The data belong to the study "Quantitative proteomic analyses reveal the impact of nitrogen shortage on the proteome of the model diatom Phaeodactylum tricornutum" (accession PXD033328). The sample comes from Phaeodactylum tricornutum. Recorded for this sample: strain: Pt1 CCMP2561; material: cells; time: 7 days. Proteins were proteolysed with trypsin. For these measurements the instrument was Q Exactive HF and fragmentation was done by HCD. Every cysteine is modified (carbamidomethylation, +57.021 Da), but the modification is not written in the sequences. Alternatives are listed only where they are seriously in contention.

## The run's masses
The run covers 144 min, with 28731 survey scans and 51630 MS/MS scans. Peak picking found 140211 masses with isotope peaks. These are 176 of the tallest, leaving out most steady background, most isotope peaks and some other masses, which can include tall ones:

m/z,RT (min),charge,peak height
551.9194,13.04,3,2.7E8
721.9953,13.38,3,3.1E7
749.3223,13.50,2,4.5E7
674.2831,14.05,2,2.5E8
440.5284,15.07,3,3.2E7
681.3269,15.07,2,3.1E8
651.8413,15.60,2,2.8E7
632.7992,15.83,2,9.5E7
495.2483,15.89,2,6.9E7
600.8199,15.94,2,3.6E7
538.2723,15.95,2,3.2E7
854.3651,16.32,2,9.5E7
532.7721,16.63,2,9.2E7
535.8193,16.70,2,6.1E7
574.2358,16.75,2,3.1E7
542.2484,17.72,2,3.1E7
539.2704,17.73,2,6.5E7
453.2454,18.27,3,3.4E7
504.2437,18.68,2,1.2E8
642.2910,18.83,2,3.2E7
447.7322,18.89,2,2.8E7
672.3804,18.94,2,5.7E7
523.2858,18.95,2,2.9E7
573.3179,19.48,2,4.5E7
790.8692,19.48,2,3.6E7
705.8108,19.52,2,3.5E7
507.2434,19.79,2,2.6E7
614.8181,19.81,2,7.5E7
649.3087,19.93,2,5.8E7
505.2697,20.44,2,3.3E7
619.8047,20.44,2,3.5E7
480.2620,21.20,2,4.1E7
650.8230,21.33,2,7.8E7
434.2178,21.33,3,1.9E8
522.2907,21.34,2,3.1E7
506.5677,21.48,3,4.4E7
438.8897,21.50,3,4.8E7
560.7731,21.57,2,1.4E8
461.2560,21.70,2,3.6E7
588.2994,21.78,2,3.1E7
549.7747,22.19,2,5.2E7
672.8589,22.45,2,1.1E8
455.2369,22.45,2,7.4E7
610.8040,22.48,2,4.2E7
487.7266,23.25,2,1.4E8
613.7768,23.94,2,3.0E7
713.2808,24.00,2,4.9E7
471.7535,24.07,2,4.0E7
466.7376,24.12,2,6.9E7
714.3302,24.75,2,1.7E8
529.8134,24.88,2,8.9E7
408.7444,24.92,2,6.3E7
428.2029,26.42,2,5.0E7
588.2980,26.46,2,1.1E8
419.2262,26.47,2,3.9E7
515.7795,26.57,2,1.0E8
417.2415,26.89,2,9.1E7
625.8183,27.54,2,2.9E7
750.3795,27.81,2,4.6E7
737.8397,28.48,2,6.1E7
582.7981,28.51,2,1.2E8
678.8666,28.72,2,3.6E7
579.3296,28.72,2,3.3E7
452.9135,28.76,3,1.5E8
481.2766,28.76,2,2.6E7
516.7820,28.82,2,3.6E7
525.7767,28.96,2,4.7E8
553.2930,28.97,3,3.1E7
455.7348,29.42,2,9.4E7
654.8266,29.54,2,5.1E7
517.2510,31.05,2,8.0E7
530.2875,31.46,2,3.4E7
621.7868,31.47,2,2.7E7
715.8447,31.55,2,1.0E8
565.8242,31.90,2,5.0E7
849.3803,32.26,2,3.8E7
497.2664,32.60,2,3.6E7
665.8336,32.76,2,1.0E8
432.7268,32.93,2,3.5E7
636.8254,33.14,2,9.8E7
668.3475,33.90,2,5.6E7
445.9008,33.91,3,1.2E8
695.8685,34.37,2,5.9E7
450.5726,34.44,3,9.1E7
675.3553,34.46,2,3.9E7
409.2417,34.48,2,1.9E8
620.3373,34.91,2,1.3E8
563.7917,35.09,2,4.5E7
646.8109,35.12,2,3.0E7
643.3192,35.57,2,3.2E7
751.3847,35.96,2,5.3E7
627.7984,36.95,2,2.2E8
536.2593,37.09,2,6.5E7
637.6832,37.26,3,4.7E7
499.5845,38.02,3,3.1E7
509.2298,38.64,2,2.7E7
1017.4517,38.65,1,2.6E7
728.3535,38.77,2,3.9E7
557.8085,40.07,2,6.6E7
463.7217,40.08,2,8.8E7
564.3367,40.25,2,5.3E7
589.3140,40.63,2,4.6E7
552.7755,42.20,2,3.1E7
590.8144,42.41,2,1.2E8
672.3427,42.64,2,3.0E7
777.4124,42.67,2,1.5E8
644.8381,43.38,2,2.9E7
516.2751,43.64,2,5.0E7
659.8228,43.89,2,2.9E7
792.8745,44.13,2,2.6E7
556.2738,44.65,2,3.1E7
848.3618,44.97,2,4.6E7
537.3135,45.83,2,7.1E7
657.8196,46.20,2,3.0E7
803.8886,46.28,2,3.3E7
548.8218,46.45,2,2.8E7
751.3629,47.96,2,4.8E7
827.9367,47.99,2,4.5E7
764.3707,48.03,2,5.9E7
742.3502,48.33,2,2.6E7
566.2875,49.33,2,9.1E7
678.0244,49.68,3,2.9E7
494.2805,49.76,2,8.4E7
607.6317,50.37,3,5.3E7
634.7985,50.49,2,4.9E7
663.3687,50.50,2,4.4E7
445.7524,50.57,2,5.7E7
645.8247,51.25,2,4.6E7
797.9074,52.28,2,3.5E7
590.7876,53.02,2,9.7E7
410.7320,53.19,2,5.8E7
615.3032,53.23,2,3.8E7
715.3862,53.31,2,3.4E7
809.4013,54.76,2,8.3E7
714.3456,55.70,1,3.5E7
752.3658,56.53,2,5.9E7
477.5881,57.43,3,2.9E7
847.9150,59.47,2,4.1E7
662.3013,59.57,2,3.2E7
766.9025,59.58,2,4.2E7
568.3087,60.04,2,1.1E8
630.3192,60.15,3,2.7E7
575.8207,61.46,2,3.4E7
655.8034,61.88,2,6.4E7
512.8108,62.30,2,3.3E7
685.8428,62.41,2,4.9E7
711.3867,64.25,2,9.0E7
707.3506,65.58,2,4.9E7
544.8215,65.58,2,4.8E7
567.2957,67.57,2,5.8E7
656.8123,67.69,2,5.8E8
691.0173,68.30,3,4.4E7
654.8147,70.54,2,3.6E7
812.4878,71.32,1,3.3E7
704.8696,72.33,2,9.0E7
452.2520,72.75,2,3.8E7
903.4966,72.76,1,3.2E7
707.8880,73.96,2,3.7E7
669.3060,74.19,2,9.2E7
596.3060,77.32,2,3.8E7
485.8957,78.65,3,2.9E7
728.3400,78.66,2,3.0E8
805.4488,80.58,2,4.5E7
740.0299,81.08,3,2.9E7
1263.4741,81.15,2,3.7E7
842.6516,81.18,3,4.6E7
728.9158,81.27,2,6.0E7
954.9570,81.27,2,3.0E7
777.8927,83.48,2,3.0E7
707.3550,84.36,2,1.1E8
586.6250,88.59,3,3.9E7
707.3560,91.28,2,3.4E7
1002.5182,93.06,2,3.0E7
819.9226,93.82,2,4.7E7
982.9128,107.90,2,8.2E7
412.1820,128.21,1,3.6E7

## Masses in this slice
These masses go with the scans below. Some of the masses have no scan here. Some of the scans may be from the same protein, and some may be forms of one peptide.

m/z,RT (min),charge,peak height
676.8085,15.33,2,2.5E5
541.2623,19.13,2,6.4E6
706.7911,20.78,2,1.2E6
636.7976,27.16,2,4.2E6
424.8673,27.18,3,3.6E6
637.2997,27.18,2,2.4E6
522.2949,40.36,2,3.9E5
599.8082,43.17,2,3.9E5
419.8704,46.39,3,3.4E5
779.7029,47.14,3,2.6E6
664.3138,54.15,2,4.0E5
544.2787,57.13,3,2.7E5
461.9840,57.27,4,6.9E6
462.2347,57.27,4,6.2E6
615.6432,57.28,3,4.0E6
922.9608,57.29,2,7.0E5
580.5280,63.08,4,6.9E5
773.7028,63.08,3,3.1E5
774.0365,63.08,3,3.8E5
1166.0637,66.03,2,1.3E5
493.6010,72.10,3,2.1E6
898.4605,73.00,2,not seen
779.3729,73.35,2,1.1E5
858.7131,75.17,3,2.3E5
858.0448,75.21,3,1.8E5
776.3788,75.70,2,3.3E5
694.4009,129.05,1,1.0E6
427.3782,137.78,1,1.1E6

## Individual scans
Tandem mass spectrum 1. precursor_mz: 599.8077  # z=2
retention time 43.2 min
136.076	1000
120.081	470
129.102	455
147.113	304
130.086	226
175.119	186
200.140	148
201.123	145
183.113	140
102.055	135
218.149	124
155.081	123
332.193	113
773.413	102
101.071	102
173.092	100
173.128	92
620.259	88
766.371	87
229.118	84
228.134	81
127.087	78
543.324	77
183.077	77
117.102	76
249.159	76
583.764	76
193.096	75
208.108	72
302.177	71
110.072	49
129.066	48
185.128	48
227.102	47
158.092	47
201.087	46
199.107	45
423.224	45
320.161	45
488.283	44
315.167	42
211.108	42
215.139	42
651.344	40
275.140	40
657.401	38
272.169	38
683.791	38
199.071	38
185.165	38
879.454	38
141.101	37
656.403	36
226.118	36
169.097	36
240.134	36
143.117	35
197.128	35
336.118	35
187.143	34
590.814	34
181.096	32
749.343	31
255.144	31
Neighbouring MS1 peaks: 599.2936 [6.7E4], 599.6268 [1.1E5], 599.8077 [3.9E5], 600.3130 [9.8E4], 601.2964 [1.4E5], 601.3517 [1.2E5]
Marked peaks:
- 147.113: y1
- 218.149: y2
- 332.193: y3
- 488.283: y5
- 651.344: y6
- 766.371: y7
- 879.454: y8
- 320.161: b3
- 130.086: y1-NH3
- 200.140: y2-H2O
- 201.123: y2-NH3
- 315.167: y3-NH3
- 749.343: y7-NH3
- 129.102: a2
- 229.118: internal LD
- 336.118: internal DYG
- 136.076: imm Y
Top candidate: VGYLDYGVNAK (confidence 99%)
Protein: Uncharacterized protein (PTTT1_LOCUS24316, A0A8J9T3W7)

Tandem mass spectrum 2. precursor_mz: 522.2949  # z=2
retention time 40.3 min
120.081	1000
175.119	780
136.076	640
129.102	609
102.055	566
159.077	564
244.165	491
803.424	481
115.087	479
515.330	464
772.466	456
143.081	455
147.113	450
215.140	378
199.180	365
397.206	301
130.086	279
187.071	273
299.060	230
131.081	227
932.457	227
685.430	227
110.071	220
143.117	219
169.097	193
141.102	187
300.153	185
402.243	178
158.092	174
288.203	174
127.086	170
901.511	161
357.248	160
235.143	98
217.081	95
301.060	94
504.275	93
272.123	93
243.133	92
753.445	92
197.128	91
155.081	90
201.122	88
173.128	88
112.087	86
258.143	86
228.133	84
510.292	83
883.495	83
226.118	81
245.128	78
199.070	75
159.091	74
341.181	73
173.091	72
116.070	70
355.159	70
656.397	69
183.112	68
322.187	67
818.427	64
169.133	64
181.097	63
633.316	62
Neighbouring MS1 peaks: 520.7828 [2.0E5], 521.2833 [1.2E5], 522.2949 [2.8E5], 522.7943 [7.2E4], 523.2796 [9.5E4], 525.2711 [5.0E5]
Marked peaks:
- 175.119: y1
- 288.203: y2
- 402.243: y3
- 515.330: y4
- 685.430: y6
- 772.466: y7
- 901.511: y8
- 143.081: b2
- 272.123: b3
- 158.092: y1-NH3
- 883.495: y8-H2O
- 115.087: a2
- 258.143: internal SGI
- 102.055: imm E
- 112.087: imm R-NH3
Top candidate: AAESGIINLR (confidence 99%)
Protein: Ribosomal protein L16 (rpl16, F1DGP9)

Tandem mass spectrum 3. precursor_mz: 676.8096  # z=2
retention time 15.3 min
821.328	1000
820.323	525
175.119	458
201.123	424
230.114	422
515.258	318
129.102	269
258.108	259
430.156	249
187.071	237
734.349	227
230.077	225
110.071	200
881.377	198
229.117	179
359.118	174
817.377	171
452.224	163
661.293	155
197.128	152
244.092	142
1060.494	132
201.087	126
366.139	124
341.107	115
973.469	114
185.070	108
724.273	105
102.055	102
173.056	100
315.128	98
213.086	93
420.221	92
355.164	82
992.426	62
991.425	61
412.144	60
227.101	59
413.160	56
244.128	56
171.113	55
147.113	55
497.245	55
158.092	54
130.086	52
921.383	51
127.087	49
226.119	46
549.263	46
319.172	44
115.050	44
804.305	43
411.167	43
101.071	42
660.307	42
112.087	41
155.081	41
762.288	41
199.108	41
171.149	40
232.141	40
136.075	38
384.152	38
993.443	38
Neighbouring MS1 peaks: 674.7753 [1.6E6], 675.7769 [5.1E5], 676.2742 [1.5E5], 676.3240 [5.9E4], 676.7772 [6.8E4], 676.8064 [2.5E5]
Marked peaks:
- 175.119: y1
- 319.172: y3
- 420.221: y4
- 549.263: y5
- 734.349: y7
- 881.377: y8
- 229.117: b2
- 158.092: y1-NH3
- 817.377: y8-CH4SO
- 973.469: y10-CH4SO
- 355.164: b4-H2O
- 201.123: a2
- 226.119: internal SGV-H2O
- 244.128: internal SGV
- 315.128: internal GQE
- 101.071: imm Q
- 102.055: imm E
- 112.087: imm R-NH3
Top candidate: DISGVM(+15.99)GQETGSR (confidence 95%)
Protein: Uncharacterized protein (PHATRDRAFT_46243, B7G0K2)

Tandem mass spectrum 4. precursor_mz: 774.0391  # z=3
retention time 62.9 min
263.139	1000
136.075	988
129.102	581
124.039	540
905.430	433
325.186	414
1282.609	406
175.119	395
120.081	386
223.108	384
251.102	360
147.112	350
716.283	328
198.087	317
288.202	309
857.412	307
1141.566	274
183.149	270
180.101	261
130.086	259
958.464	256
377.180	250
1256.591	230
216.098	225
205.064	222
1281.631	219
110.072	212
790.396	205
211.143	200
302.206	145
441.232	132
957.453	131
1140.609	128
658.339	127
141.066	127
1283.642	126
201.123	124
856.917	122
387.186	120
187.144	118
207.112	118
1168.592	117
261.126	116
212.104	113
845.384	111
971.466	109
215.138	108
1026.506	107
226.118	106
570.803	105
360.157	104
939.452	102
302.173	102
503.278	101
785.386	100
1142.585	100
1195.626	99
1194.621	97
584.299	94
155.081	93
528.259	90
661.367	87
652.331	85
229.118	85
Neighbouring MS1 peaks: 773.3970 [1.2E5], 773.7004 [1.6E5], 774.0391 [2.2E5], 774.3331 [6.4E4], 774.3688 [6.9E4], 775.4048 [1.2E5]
Marked peaks:
- 175.119: y1
- 288.202: y2
- 661.367: y5
- 905.430: y7
- 1141.566: y9
- 1256.591: y10
- 856.917: y15 2+
- 216.098: b3
- 198.087: b3-H2O
- 110.072: imm H
- 136.075: imm Y
- 857.412: y15 2+ 13C
Top candidate: GSAYDLSGPSKDHVDELMEIR via the M+1 peak (confidence 90%)
Protein: Ammonium transporter (PTTT1_LOCUS10125, A0A8J9X082)

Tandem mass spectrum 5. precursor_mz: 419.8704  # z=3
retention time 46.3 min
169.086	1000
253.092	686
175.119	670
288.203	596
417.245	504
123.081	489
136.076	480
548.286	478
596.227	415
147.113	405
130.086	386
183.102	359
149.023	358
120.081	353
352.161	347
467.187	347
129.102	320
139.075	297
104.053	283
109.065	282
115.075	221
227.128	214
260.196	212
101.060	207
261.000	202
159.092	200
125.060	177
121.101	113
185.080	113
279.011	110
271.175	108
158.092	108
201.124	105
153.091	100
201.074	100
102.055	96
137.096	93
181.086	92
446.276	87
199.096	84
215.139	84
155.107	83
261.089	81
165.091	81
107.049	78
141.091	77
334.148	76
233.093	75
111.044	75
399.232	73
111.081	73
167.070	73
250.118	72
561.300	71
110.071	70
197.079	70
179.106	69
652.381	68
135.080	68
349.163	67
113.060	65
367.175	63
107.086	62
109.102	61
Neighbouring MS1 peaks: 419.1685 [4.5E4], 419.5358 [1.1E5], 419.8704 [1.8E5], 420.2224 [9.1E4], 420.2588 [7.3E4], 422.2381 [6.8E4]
Marked peaks:
- 175.119: y1
- 288.203: y2
- 417.245: y3
- 548.286: y4
- 253.092: b2
- 352.161: b3
- 467.187: b4
- 596.227: b5
- 158.092: y1-NH3
- 271.175: y2-NH3
- 399.232: y3-H2O
- 334.148: b3-H2O
- 102.055: imm E
- 104.053: imm M
- 110.071: imm H
Top candidate: DHVDELMEIR via the M+1 peak (confidence 99%)
Protein: Ammonium transporter (PTTT1_LOCUS10125, A0A8J9X082)

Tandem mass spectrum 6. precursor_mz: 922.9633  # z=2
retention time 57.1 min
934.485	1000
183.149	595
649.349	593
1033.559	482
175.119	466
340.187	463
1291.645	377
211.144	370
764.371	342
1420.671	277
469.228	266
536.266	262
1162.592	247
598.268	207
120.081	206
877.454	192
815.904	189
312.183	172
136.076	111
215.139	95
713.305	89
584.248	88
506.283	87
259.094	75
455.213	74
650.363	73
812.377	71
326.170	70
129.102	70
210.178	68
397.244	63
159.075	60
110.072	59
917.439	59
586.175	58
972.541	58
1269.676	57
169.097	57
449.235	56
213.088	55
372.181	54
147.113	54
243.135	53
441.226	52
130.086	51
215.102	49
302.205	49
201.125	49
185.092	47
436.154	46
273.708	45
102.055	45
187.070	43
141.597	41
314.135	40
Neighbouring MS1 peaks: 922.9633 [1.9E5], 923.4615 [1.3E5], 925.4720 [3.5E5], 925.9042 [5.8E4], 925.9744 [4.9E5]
Marked peaks:
- 175.119: y1
- 312.183: y2
- 449.235: y3
- 536.266: y4
- 649.349: y5
- 764.371: y6
- 877.454: y7
- 934.485: y8
- 1033.559: y9
- 1162.592: y10
- 1291.645: y11
- 1420.671: y12
- 815.904: y14 2+
- 215.102: b2
- 812.377: b7
- 183.149: internal PL-CO
- 185.092: internal DP-CO
- 211.144: internal PL
- 213.088: internal DP
- 215.139: internal LE-CO
- 243.135: internal LE
- 259.094: internal EE
- 326.170: internal DPL
- 340.187: internal PLE
- 455.213: internal DPLE
- 469.228: internal PLEE
- 598.268: internal PLEEE
- 102.055: imm E
- 110.072: imm H
Top candidate: VDPLEEEVGLDISHHR (confidence 99%)
Protein: Ammonium transporter (PTTT1_LOCUS10125, A0A8J9X082)

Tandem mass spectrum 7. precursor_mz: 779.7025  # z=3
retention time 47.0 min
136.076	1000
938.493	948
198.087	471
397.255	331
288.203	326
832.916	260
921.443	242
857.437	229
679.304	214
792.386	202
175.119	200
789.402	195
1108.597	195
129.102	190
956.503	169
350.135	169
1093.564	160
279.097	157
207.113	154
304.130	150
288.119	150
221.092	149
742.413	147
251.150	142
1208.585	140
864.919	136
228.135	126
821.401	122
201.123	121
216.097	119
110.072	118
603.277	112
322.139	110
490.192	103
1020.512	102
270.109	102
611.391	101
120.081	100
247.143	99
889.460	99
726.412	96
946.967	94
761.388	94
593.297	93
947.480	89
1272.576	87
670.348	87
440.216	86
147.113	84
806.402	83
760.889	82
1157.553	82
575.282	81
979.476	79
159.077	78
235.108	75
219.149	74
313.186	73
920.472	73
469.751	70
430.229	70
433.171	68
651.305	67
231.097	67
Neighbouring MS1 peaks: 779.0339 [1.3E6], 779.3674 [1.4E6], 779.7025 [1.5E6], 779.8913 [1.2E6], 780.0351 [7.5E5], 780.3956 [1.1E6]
Marked peaks:
- 175.119: y1
- 288.203: y2
- 806.402: y6
- 921.443: y7
- 1020.512: y8
- 1157.553: y9
- 1272.576: y10
- 821.401: y14 2+
- 864.919: y15 2+
- 216.097: b3
- 742.413: y6-CH4SO
- 857.437: y7-CH4SO
- 956.503: y8-CH4SO
- 1093.564: y9-CH4SO
- 1208.585: y10-CH4SO
- 789.402: y14-CH4SO 2+
- 832.916: y15-CH4SO 2+
- 198.087: b3-H2O
- 304.130: internal SAY-H2O
- 313.186: internal PSK
- 322.139: internal SAY
- 350.135: internal AYD
- 110.072: imm H
- 136.076: imm Y
Top candidate: GSAYDLSGPSKDHVDELM(+15.99)EIR via the M+2 peak (confidence 99%)
Protein: Ammonium transporter (PTTT1_LOCUS10125, A0A8J9X082)

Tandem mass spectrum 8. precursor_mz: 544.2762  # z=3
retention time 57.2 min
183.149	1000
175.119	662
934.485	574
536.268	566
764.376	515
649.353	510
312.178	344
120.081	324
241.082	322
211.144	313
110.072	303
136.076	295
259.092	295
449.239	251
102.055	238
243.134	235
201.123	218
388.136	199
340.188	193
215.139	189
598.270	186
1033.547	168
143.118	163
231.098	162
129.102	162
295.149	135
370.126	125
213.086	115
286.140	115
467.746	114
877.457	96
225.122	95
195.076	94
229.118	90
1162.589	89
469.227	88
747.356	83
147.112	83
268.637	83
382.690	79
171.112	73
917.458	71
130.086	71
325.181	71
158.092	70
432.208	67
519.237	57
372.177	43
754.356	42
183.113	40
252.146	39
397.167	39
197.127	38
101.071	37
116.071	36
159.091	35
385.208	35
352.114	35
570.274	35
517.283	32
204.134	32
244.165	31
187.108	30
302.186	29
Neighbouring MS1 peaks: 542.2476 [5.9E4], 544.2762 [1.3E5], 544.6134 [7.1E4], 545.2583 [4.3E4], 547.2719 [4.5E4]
Compared with scan 6, the neutral mass is about 214.11 Da lighter. The peaks in common include scan 6's y3, y4, y5, y6, y7, y8, y9 and y10. Moved by the same mass: scan 6's b7 to 598.270 (b5 here).
Marked peaks:
- 175.119: y1
- 312.178: y2
- 449.239: y3
- 225.122: y3 2+
- 536.268: y4
- 268.637: y4 2+
- 649.353: y5
- 325.181: y5 2+
- 764.376: y6
- 382.690: y6 2+
- 877.457: y7
- 934.485: y8
- 467.746: y8 2+
- 1033.547: y9
- 517.283: y9 2+
- 1162.589: y10
- 211.144: b2
- 340.188: b3
- 469.227: b4
- 598.270: b5
- 754.356: b7
- 158.092: y1-NH3
- 295.149: y2-NH3
- 432.208: y3-NH3
- 519.237: y4-NH3
- 747.356: y6-NH3
- 917.458: y8-NH3
- 183.149: a2
- 570.274: a5
- 143.118: internal GL-CO
- 171.112: internal GL
- 183.113: internal IS-H2O
- 201.123: internal IS
- 215.139: internal LE-CO
- 229.118: internal EV
- 231.098: internal EE-CO
- 241.082: internal EE-H2O
- 243.134: internal LE
- 259.092: internal EE
- 286.140: internal EVG
- 370.126: internal EEE-H2O
- 372.177: internal LEE
- 385.208: internal VGLD
- 388.136: internal EEE
- 102.055: imm E
- 110.072: imm H
Top candidate: PLEEEVGLDISHHR (confidence 99%)
Protein: Ammonium transporter (PTTT1_LOCUS10125, A0A8J9X082)

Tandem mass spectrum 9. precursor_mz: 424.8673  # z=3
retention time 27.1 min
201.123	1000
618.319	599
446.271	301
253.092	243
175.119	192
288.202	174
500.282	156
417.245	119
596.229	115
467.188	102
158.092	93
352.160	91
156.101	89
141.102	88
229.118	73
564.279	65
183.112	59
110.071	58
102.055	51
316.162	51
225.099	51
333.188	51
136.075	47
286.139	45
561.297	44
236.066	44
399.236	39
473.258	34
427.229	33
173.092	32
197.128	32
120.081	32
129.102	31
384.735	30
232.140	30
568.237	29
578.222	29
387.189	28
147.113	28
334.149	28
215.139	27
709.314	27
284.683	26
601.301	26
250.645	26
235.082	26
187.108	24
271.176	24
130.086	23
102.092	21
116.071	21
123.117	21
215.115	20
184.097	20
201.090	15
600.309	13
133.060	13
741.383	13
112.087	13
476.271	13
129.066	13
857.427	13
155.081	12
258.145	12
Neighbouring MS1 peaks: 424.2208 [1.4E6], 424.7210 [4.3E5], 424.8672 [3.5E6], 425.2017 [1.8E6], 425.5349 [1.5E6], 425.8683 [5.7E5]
Marked peaks:
- 175.119: y1
- 288.202: y2
- 417.245: y3
- 564.279: y4
- 253.092: b2
- 352.160: b3
- 467.188: b4
- 596.229: b5
- 709.314: b6
- 158.092: y1-NH3
- 271.176: y2-NH3
- 399.236: y3-H2O
- 500.282: y4-CH4SO
- 235.082: b2-H2O
- 334.149: b3-H2O
- 578.222: b5-H2O
- 225.099: a2
- 568.237: a5
- 102.055: imm E
- 110.071: imm H
- 112.087: imm R-NH3
Top candidate: DHVDELM(+15.99)EIR (confidence 99%)
Protein: Ammonium transporter (PTTT1_LOCUS10125, A0A8J9X082)

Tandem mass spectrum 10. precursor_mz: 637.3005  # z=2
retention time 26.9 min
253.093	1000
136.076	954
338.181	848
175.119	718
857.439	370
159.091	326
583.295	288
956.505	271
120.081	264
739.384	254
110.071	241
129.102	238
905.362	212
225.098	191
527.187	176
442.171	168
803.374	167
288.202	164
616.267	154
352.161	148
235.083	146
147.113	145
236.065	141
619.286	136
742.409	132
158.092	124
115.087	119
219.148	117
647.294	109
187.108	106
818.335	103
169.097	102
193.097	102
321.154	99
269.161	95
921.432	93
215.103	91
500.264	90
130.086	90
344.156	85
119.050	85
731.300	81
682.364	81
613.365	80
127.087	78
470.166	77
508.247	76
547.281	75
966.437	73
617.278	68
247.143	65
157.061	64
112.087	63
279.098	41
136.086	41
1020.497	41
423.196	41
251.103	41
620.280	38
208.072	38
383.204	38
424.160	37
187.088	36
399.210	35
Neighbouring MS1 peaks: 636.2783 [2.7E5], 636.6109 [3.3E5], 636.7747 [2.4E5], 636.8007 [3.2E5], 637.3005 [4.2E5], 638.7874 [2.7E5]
Marked peaks:
- 175.119: y1
- 288.202: y2
- 921.432: y7
- 1020.497: y8
- 253.093: b2
- 352.161: b3
- 158.092: y1-NH3
- 613.365: y5-CH4SO
- 742.409: y6-CH4SO
- 857.439: y7-CH4SO
- 956.505: y8-CH4SO
- 235.083: b2-H2O
- 225.098: a2
- 110.071: imm H
- 112.087: imm R-NH3
Top candidate: DHVDELM(+15.99)EIR via the M+1 peak (confidence 50%); else another sequence or form (confidence 50%)
Protein: Ammonium transporter (PTTT1_LOCUS10125, A0A8J9X082), if the peptide is right

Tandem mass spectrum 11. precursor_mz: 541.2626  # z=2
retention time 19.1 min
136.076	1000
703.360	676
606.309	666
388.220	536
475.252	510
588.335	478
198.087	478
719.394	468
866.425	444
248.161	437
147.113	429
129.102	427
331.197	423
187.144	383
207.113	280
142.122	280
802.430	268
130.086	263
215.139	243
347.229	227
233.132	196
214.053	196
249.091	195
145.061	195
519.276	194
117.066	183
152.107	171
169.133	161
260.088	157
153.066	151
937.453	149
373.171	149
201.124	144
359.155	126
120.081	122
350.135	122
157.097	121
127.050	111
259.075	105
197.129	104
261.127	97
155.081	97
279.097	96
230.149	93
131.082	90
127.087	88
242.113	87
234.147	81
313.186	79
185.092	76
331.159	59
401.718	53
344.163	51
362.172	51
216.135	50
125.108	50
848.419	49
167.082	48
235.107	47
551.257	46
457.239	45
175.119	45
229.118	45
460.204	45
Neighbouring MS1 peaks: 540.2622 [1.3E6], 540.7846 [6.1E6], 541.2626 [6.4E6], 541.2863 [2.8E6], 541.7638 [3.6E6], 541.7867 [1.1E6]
Marked peaks:
- 147.113: y1
- 234.147: y2
- 331.197: y3
- 388.220: y4
- 475.252: y5
- 588.335: y6
- 703.360: y7
- 866.425: y8
- 937.453: y9
- 145.061: b2
- 129.102: y1-H2O
- 130.086: y1-NH3
- 216.135: y2-H2O
- 313.186: y3-H2O
- 457.239: y5-H2O
- 848.419: y8-H2O
- 127.050: b2-H2O
- 198.087: b3-H2O
- 117.066: a2
- 127.087: internal GP-CO
- 155.081: internal GP
- 157.097: internal PS-CO
- 167.082: internal PS-H2O
- 185.092: internal PS
- 201.124: internal LS
- 207.113: internal AY-CO
- 229.118: internal DL
- 235.107: internal AY
- 242.113: internal SGP
- 279.097: internal YD
- 350.135: internal AYD
- 373.171: internal DLSG
- 136.076: imm Y
Top candidate: GSAYDLSGPSK (confidence 99%)
Protein: Ammonium transporter (PTTT1_LOCUS10125, A0A8J9X082)
Probable co-eluting peptide: LTM(+15.99)ISGDVTK/2 at m/z 540.79, with b2 215.139, y2 248.161, y3 347.229, b3 362.172, y5 519.276, y6 606.309, y7 719.394

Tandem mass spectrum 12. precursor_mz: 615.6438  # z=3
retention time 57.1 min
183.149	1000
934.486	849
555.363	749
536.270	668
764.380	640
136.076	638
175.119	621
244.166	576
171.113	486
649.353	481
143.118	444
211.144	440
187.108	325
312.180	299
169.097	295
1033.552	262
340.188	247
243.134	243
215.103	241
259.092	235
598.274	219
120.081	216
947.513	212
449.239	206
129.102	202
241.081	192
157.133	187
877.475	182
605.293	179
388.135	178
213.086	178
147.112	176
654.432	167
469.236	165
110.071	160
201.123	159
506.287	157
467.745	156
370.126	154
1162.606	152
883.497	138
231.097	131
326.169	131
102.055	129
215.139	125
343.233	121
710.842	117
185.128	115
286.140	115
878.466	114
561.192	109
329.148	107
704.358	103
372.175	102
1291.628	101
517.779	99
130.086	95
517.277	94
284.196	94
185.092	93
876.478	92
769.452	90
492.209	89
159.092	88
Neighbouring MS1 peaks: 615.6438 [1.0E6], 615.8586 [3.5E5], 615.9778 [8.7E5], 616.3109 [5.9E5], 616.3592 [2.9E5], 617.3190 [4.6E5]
Same neutral mass as scan 6, in a different charge state and at about the same time. The peaks in common include scan 6's y3, y4, y5, y6, y8, y9, y10 and y11.
Marked peaks:
- 175.119: y1
- 312.180: y2
- 449.239: y3
- 536.270: y4
- 649.353: y5
- 764.380: y6
- 877.475: y7
- 934.486: y8
- 467.745: y8 2+
- 1033.552: y9
- 517.277: y9 2+
- 1162.606: y10
- 1291.628: y11
- 710.842: y12 2+
- 215.103: b2
- 187.108: a2
- 286.140: internal EVG
- 326.169: internal DPL
- 340.188: internal PLE
- 370.126: internal EEE-H2O
- 372.175: internal LEE
- 388.135: internal EEE
- 598.274: internal PLEEE
- 102.055: imm E
- 110.071: imm H
- 517.779: y9 2+ 13C
Top candidate: VDPLEEEVGLDISHHR (confidence 99%)
Protein: Ammonium transporter (PTTT1_LOCUS10125, A0A8J9X082)

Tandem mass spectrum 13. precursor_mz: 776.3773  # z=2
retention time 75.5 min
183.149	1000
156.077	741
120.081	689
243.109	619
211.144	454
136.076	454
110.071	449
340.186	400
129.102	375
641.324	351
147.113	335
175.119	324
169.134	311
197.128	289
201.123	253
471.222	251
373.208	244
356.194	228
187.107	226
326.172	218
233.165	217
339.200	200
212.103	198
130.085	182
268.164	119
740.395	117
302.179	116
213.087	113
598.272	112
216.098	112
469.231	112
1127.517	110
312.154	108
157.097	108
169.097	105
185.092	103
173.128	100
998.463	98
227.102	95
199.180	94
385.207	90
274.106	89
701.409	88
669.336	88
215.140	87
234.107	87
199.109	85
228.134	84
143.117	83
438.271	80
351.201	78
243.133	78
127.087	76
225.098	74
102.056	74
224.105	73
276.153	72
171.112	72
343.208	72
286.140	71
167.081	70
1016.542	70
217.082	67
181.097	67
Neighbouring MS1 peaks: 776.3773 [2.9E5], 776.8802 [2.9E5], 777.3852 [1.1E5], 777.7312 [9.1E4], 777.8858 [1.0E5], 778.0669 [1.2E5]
Relative to scan 12, this peptide measures about 293.17 Da lighter. Moved by the same mass: scan 12's y5 to 356.194 (y3 here), y6 to 471.222 (y4 here), y8 to 641.324 (y6 here), y9 to 740.395 (y7 here), y11 to 998.463 (y9 here).
Marked peaks:
- 156.077: y1
- 243.109: y2
- 356.194: y3
- 471.222: y4
- 641.324: y6
- 740.395: y7
- 998.463: y9
- 1127.517: y10
- 669.336: y12 2+
- 312.154: b3
- 225.098: y2-H2O
- 187.107: a2
- 286.140: internal EVG
- 326.172: internal DPL
- 340.186: internal PLE
- 385.207: internal VGLD
- 469.231: internal PLEE
- 598.272: internal PLEEE
- 102.056: imm E
- 110.071: imm H
Top candidate: VDPLEEEVGLDISH (confidence 99%)
Protein: Ammonium transporter (PTTT1_LOCUS10125, A0A8J9X082)

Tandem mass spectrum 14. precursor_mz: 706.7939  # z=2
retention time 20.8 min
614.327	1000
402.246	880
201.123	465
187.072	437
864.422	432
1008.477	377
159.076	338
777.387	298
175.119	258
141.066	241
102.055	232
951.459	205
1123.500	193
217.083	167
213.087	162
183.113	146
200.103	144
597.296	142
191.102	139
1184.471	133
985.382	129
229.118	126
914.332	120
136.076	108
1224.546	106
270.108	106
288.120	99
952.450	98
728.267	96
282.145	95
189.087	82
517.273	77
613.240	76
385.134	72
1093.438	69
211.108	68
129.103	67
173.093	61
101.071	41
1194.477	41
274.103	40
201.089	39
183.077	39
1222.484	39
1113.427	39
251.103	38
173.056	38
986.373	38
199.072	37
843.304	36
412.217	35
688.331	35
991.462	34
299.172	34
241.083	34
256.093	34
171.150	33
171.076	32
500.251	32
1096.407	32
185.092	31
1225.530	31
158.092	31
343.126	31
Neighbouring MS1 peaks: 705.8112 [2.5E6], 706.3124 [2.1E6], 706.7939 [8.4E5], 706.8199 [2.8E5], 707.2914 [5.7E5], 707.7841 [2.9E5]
Marked peaks:
- 191.102: y2
- 613.240: y6
- 728.267: y7
- 843.304: y8
- 914.332: y9
- 985.382: y10
- 1113.427: y11
- 1184.471: y12
- 229.118: b2
- 1093.438: b11
- 1222.484: b12
- 173.093: y2-H2O
- 1096.407: y11-NH3
- 211.108: b2-H2O
- 282.145: b3-H2O
- 102.055: a1
- 201.123: a2
- 1194.477: a12
- 299.172: internal VAQ
- 101.071: imm Q
Top candidate: EVAQAADDAAEETA with a sodium ion in place of a proton (+21.982 Da); the site is not settled (confidence 90%)
Protein: Ammonium transporter (PTTT1_LOCUS10125, A0A8J9X082)

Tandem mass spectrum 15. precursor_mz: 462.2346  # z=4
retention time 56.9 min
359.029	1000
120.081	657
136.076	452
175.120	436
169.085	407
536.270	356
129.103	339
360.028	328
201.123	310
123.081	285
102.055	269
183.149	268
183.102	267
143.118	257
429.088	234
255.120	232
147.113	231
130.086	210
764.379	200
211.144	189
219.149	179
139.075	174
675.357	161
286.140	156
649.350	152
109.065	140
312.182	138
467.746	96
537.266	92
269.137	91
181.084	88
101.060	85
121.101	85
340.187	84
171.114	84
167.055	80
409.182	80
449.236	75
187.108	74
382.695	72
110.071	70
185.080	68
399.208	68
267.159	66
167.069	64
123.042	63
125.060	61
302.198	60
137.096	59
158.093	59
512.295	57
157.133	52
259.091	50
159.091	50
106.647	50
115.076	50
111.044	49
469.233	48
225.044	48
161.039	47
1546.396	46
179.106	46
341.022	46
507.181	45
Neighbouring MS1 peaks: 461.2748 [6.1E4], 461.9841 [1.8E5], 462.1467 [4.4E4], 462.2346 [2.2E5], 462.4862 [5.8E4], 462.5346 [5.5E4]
Marked peaks:
- 175.120: y1
- 312.182: y2
- 449.236: y3
- 536.270: y4
- 649.350: y5
- 764.379: y6
- 382.695: y6 2+
- 467.746: y8 2+
- 158.093: y1-NH3
- 187.108: a2
- 102.055: imm E
- 110.071: imm H
Top candidate: VDPLEEEVGLDISHHR via the M+1 peak (confidence 90%)
Protein: Ammonium transporter (PTTT1_LOCUS10125, A0A8J9X082)

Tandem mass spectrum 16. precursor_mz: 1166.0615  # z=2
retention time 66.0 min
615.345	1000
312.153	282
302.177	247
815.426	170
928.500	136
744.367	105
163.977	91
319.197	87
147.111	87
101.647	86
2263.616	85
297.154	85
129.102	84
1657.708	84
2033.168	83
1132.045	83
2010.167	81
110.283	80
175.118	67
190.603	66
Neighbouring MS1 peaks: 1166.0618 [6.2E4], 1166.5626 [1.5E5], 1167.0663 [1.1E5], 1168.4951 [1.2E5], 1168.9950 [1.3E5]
Marked peaks:
- 147.111: y1
- 319.197: y3
- 615.345: y6
- 815.426: y8
- 928.500: y9
- 129.102: y1-H2O
- 312.153: b3-H2O
- 297.154: internal PAQ
Top candidate: DTIASSDELDENLIAEPAQTAK (confidence 60%); else another sequence or form (confidence 40%)
Protein: Lipoamide acyltransferase component of branched-chain alpha-keto acid dehydrogenase complex, mitochondrial (PHATRDRAFT_45557, B7FY32), if the peptide is right

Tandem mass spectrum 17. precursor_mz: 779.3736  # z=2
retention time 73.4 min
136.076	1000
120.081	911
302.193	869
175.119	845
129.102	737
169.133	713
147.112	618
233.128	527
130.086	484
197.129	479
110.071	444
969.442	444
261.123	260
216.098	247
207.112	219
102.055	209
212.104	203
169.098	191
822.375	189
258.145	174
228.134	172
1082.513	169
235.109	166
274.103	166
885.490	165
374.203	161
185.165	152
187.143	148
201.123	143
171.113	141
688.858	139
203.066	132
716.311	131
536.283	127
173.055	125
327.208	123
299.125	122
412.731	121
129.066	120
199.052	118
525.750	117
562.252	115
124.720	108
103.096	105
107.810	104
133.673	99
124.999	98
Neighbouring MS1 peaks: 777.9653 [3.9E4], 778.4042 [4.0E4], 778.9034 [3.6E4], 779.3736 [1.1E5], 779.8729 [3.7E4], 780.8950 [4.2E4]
Marked peaks:
- 175.119: y1
- 536.283: y4
- 822.375: y7
- 969.442: y8
- 216.098: b2
- 120.081: imm F
- 136.076: imm Y
Top candidate: TNPYLFNGDFVDR (confidence 90%)
Protein: Serine/threonine-protein phosphatase T (PTTT1_LOCUS2572, A0A8J9RZD4)

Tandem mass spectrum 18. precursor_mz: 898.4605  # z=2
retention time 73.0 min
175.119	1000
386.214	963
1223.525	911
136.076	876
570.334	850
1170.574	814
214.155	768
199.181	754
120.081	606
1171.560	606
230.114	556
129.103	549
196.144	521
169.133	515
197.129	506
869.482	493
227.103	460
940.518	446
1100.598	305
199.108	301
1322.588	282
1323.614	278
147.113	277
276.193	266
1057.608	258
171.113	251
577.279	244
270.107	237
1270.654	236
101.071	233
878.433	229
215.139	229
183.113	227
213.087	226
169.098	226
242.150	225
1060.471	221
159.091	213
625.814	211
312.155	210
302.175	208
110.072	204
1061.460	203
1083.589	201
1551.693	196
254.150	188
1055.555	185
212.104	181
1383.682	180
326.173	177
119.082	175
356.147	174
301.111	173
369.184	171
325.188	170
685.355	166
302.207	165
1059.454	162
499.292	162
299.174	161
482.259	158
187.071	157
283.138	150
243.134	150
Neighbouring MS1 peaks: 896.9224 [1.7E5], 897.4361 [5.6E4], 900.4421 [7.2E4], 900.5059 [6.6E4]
Marked peaks:
- 175.119: y1
- 386.214: y3
- 499.292: y4
- 570.334: y5
- 685.355: y6
- 869.482: y8
- 940.518: y9
- 1170.574: y11
- 1383.682: y13
- 369.184: y3-NH3
- 577.279: y11-NH3 2+
- 199.181: a2
- 301.111: internal GEN
- 325.188: internal LPN
Top candidate: LLGENVDDAALDALPNR (confidence 99%)
Protein: Nicastrin (PHATRDRAFT_43532, B7FSJ4)

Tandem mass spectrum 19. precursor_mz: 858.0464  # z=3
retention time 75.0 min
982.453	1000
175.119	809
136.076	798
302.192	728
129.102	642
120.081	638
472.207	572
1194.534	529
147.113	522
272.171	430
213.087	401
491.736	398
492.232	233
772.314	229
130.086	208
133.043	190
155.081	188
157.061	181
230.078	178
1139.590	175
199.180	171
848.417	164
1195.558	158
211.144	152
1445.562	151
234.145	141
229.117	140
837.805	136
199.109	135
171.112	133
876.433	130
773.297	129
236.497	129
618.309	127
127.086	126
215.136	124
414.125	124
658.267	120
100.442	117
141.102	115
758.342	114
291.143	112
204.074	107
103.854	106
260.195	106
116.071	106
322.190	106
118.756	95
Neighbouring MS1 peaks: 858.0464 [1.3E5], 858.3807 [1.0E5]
Marked peaks:
- 175.119: y1
- 472.207: y3
- 658.267: y5
- 772.314: y6
- 982.453: y8
- 491.736: y8 2+
- 1194.534: y10
- 414.125: b5-H2O
- 230.078: internal DGG
- 133.043: imm C(cam)
- 136.076: imm Y
Top candidate: SDGGDAPGAM(+15.99)GLYGLPDPLNADHCR (confidence 90%)
Protein: Uncharacterized protein (PTTT1_LOCUS31162, A0A8J9T6N4)

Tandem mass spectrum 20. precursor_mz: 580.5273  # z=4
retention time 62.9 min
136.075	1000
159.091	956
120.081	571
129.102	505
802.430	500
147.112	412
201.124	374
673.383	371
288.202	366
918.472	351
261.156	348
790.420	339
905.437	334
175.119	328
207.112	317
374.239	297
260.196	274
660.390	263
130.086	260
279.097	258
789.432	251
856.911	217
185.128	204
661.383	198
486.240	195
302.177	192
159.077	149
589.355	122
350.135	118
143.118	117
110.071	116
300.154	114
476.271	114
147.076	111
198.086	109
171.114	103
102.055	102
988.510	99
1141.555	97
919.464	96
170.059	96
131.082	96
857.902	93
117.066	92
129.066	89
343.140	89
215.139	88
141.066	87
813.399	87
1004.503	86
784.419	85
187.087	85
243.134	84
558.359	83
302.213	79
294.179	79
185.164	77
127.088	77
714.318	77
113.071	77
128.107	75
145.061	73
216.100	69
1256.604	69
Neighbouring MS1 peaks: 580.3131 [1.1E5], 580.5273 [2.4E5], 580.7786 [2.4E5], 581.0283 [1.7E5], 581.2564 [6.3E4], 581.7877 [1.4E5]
Marked peaks:
- 175.119: y1
- 288.202: y2
- 661.383: y5
- 790.420: y6
- 905.437: y7
- 1004.503: y8
- 1141.555: y9
- 1256.604: y10
- 813.399: y14 2+
- 856.911: y15 2+
- 145.061: b2
- 216.100: b3
- 198.086: b3-H2O
- 117.066: a2
- 350.135: internal AYD
- 102.055: imm E
- 110.071: imm H
- 136.075: imm Y
Top candidate: GSAYDLSGPSKDHVDELMEIR (confidence 99%)
Protein: Ammonium transporter (PTTT1_LOCUS10125, A0A8J9X082)

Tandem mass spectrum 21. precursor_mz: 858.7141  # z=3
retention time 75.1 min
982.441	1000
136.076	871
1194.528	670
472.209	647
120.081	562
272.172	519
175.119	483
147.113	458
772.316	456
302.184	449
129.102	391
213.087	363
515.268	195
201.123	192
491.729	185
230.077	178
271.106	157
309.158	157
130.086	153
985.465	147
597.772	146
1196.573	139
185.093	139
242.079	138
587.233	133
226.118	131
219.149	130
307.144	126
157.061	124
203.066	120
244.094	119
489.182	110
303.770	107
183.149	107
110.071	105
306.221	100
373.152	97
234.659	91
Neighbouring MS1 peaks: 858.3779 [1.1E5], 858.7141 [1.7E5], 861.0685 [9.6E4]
Marked peaks:
- 175.119: y1
- 472.209: y3
- 587.233: y4
- 772.316: y6
- 982.441: y8
- 491.729: y8 2+
- 1194.528: y10
- 597.772: y10 2+
- 203.066: b2
- 242.079: b3-H2O
- 185.093: internal PD-CO
- 213.087: internal PD
- 226.118: internal APG
- 230.077: internal DGG
- 244.094: internal GDA
- 373.152: internal PGAM(+15.99)
- 110.071: imm H
- 136.076: imm Y
Top candidate: SDGGDAPGAM(+15.99)GLYGLPDPLNADHCR via the M+2 peak (confidence 90%)
Protein: Uncharacterized protein (PTTT1_LOCUS31162, A0A8J9T6N4)

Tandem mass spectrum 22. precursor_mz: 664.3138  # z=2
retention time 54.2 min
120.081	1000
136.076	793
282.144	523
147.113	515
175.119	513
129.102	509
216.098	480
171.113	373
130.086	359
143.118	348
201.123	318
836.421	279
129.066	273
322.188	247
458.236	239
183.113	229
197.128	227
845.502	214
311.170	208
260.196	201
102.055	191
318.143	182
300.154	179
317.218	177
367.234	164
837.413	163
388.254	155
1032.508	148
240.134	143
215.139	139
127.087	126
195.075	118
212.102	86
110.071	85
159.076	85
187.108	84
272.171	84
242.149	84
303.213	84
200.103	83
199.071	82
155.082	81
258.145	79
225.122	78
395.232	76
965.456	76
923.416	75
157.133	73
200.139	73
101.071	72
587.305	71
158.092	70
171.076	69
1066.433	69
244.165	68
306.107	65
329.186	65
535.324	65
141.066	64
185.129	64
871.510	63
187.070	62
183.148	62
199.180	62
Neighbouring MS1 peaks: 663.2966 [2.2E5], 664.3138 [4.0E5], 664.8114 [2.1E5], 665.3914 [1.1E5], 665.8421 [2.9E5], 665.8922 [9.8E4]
Marked peaks:
- 147.113: y1
- 260.196: y2
- 317.218: y3
- 388.254: y4
- 535.324: y5
- 836.421: y8
- 965.456: y9
- 216.098: b2
- 129.102: y1-H2O
- 130.086: y1-NH3
- 199.071: b2-NH3
- 242.149: internal AGL
- 102.055: imm E
- 120.081: imm F
Top candidate: TNFEGDEFAGLK (confidence 99%)
Protein: Uncharacterized protein (PTTT1_LOCUS24316, A0A8J9T3W7)

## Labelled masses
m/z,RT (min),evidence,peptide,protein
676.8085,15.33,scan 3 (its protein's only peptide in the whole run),DISGVM(+15.99)GQETGSR,Uncharacterized protein (B7G0K2) (rests on one peptide)
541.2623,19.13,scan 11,GSAYDLSGPSK,Ammonium transporter (A0A8J9X082)
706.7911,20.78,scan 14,EVAQAADDAAEETA + a sodium ion in place of a proton (+21.982 Da) (site open),Ammonium transporter (A0A8J9X082)
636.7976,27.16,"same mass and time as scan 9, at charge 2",DHVDELM(+15.99)EIR,Ammonium transporter (A0A8J9X082)
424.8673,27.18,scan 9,DHVDELM(+15.99)EIR,Ammonium transporter (A0A8J9X082)
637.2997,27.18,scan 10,DHVDELM(+15.99)EIR via the M+1 peak (only a guess),"Ammonium transporter (A0A8J9X082), if the peptide is right"
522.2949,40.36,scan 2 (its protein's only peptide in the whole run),AAESGIINLR,rpl16 (rests on one peptide)
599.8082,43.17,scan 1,VGYLDYGVNAK,Uncharacterized protein (A0A8J9T3W7)
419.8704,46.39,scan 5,DHVDELMEIR via the M+1 peak,Ammonium transporter (A0A8J9X082)
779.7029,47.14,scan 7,GSAYDLSGPSKDHVDELM(+15.99)EIR via the M+2 peak,Ammonium transporter (A0A8J9X082)
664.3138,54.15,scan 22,TNFEGDEFAGLK,Uncharacterized protein (A0A8J9T3W7)
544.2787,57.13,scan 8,PLEEEVGLDISHHR,Ammonium transporter (A0A8J9X082)
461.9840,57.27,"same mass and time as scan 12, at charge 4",VDPLEEEVGLDISHHR,Ammonium transporter (A0A8J9X082)
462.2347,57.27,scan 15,VDPLEEEVGLDISHHR via the M+1 peak,Ammonium transporter (A0A8J9X082)
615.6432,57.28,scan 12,VDPLEEEVGLDISHHR,Ammonium transporter (A0A8J9X082)
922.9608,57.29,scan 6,VDPLEEEVGLDISHHR,Ammonium transporter (A0A8J9X082)
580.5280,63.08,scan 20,GSAYDLSGPSKDHVDELMEIR,Ammonium transporter (A0A8J9X082)
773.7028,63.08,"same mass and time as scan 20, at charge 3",GSAYDLSGPSKDHVDELMEIR,Ammonium transporter (A0A8J9X082)
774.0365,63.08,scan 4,GSAYDLSGPSKDHVDELMEIR via the M+1 peak,Ammonium transporter (A0A8J9X082)
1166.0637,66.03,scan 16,DTIASSDELDENLIAEPAQTAK (uncertain),"Lipoamide acyltransferase component of branched-chain alpha-keto acid dehydrogenase complex, mitochondrial (B7FY32), if the peptide is right"
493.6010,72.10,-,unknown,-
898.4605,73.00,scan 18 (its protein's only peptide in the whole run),LLGENVDDAALDALPNR,Nicastrin (B7FSJ4) (rests on one peptide)
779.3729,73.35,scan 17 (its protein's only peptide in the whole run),TNPYLFNGDFVDR,Serine/threonine-protein phosphatase T (A0A8J9RZD4) (rests on one peptide)
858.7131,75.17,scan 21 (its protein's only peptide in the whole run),SDGGDAPGAM(+15.99)GLYGLPDPLNADHCR via the M+2 peak,Uncharacterized protein (A0A8J9T6N4) (rests on one peptide)
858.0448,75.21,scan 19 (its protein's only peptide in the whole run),SDGGDAPGAM(+15.99)GLYGLPDPLNADHCR,Uncharacterized protein (A0A8J9T6N4) (rests on one peptide)
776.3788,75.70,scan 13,VDPLEEEVGLDISH,Ammonium transporter (A0A8J9X082)
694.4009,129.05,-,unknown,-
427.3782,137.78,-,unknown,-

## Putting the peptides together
- Scans 1 and 22: 2 peptides of Uncharacterized protein (PTTT1_LOCUS24316, A0A8J9T3W7). These scans cover residues 10-21 and 127-137 of its 170 residues.
- Scans 4, 5, 6, 7, 8, 9, 11, 12, 13, 14, 15 and 20: 7 peptides of Ammonium transporter (PTTT1_LOCUS10125, A0A8J9X082). These scans cover residues 403-439 and 451-464 of its 464 residues. Scan 10 may belong here too.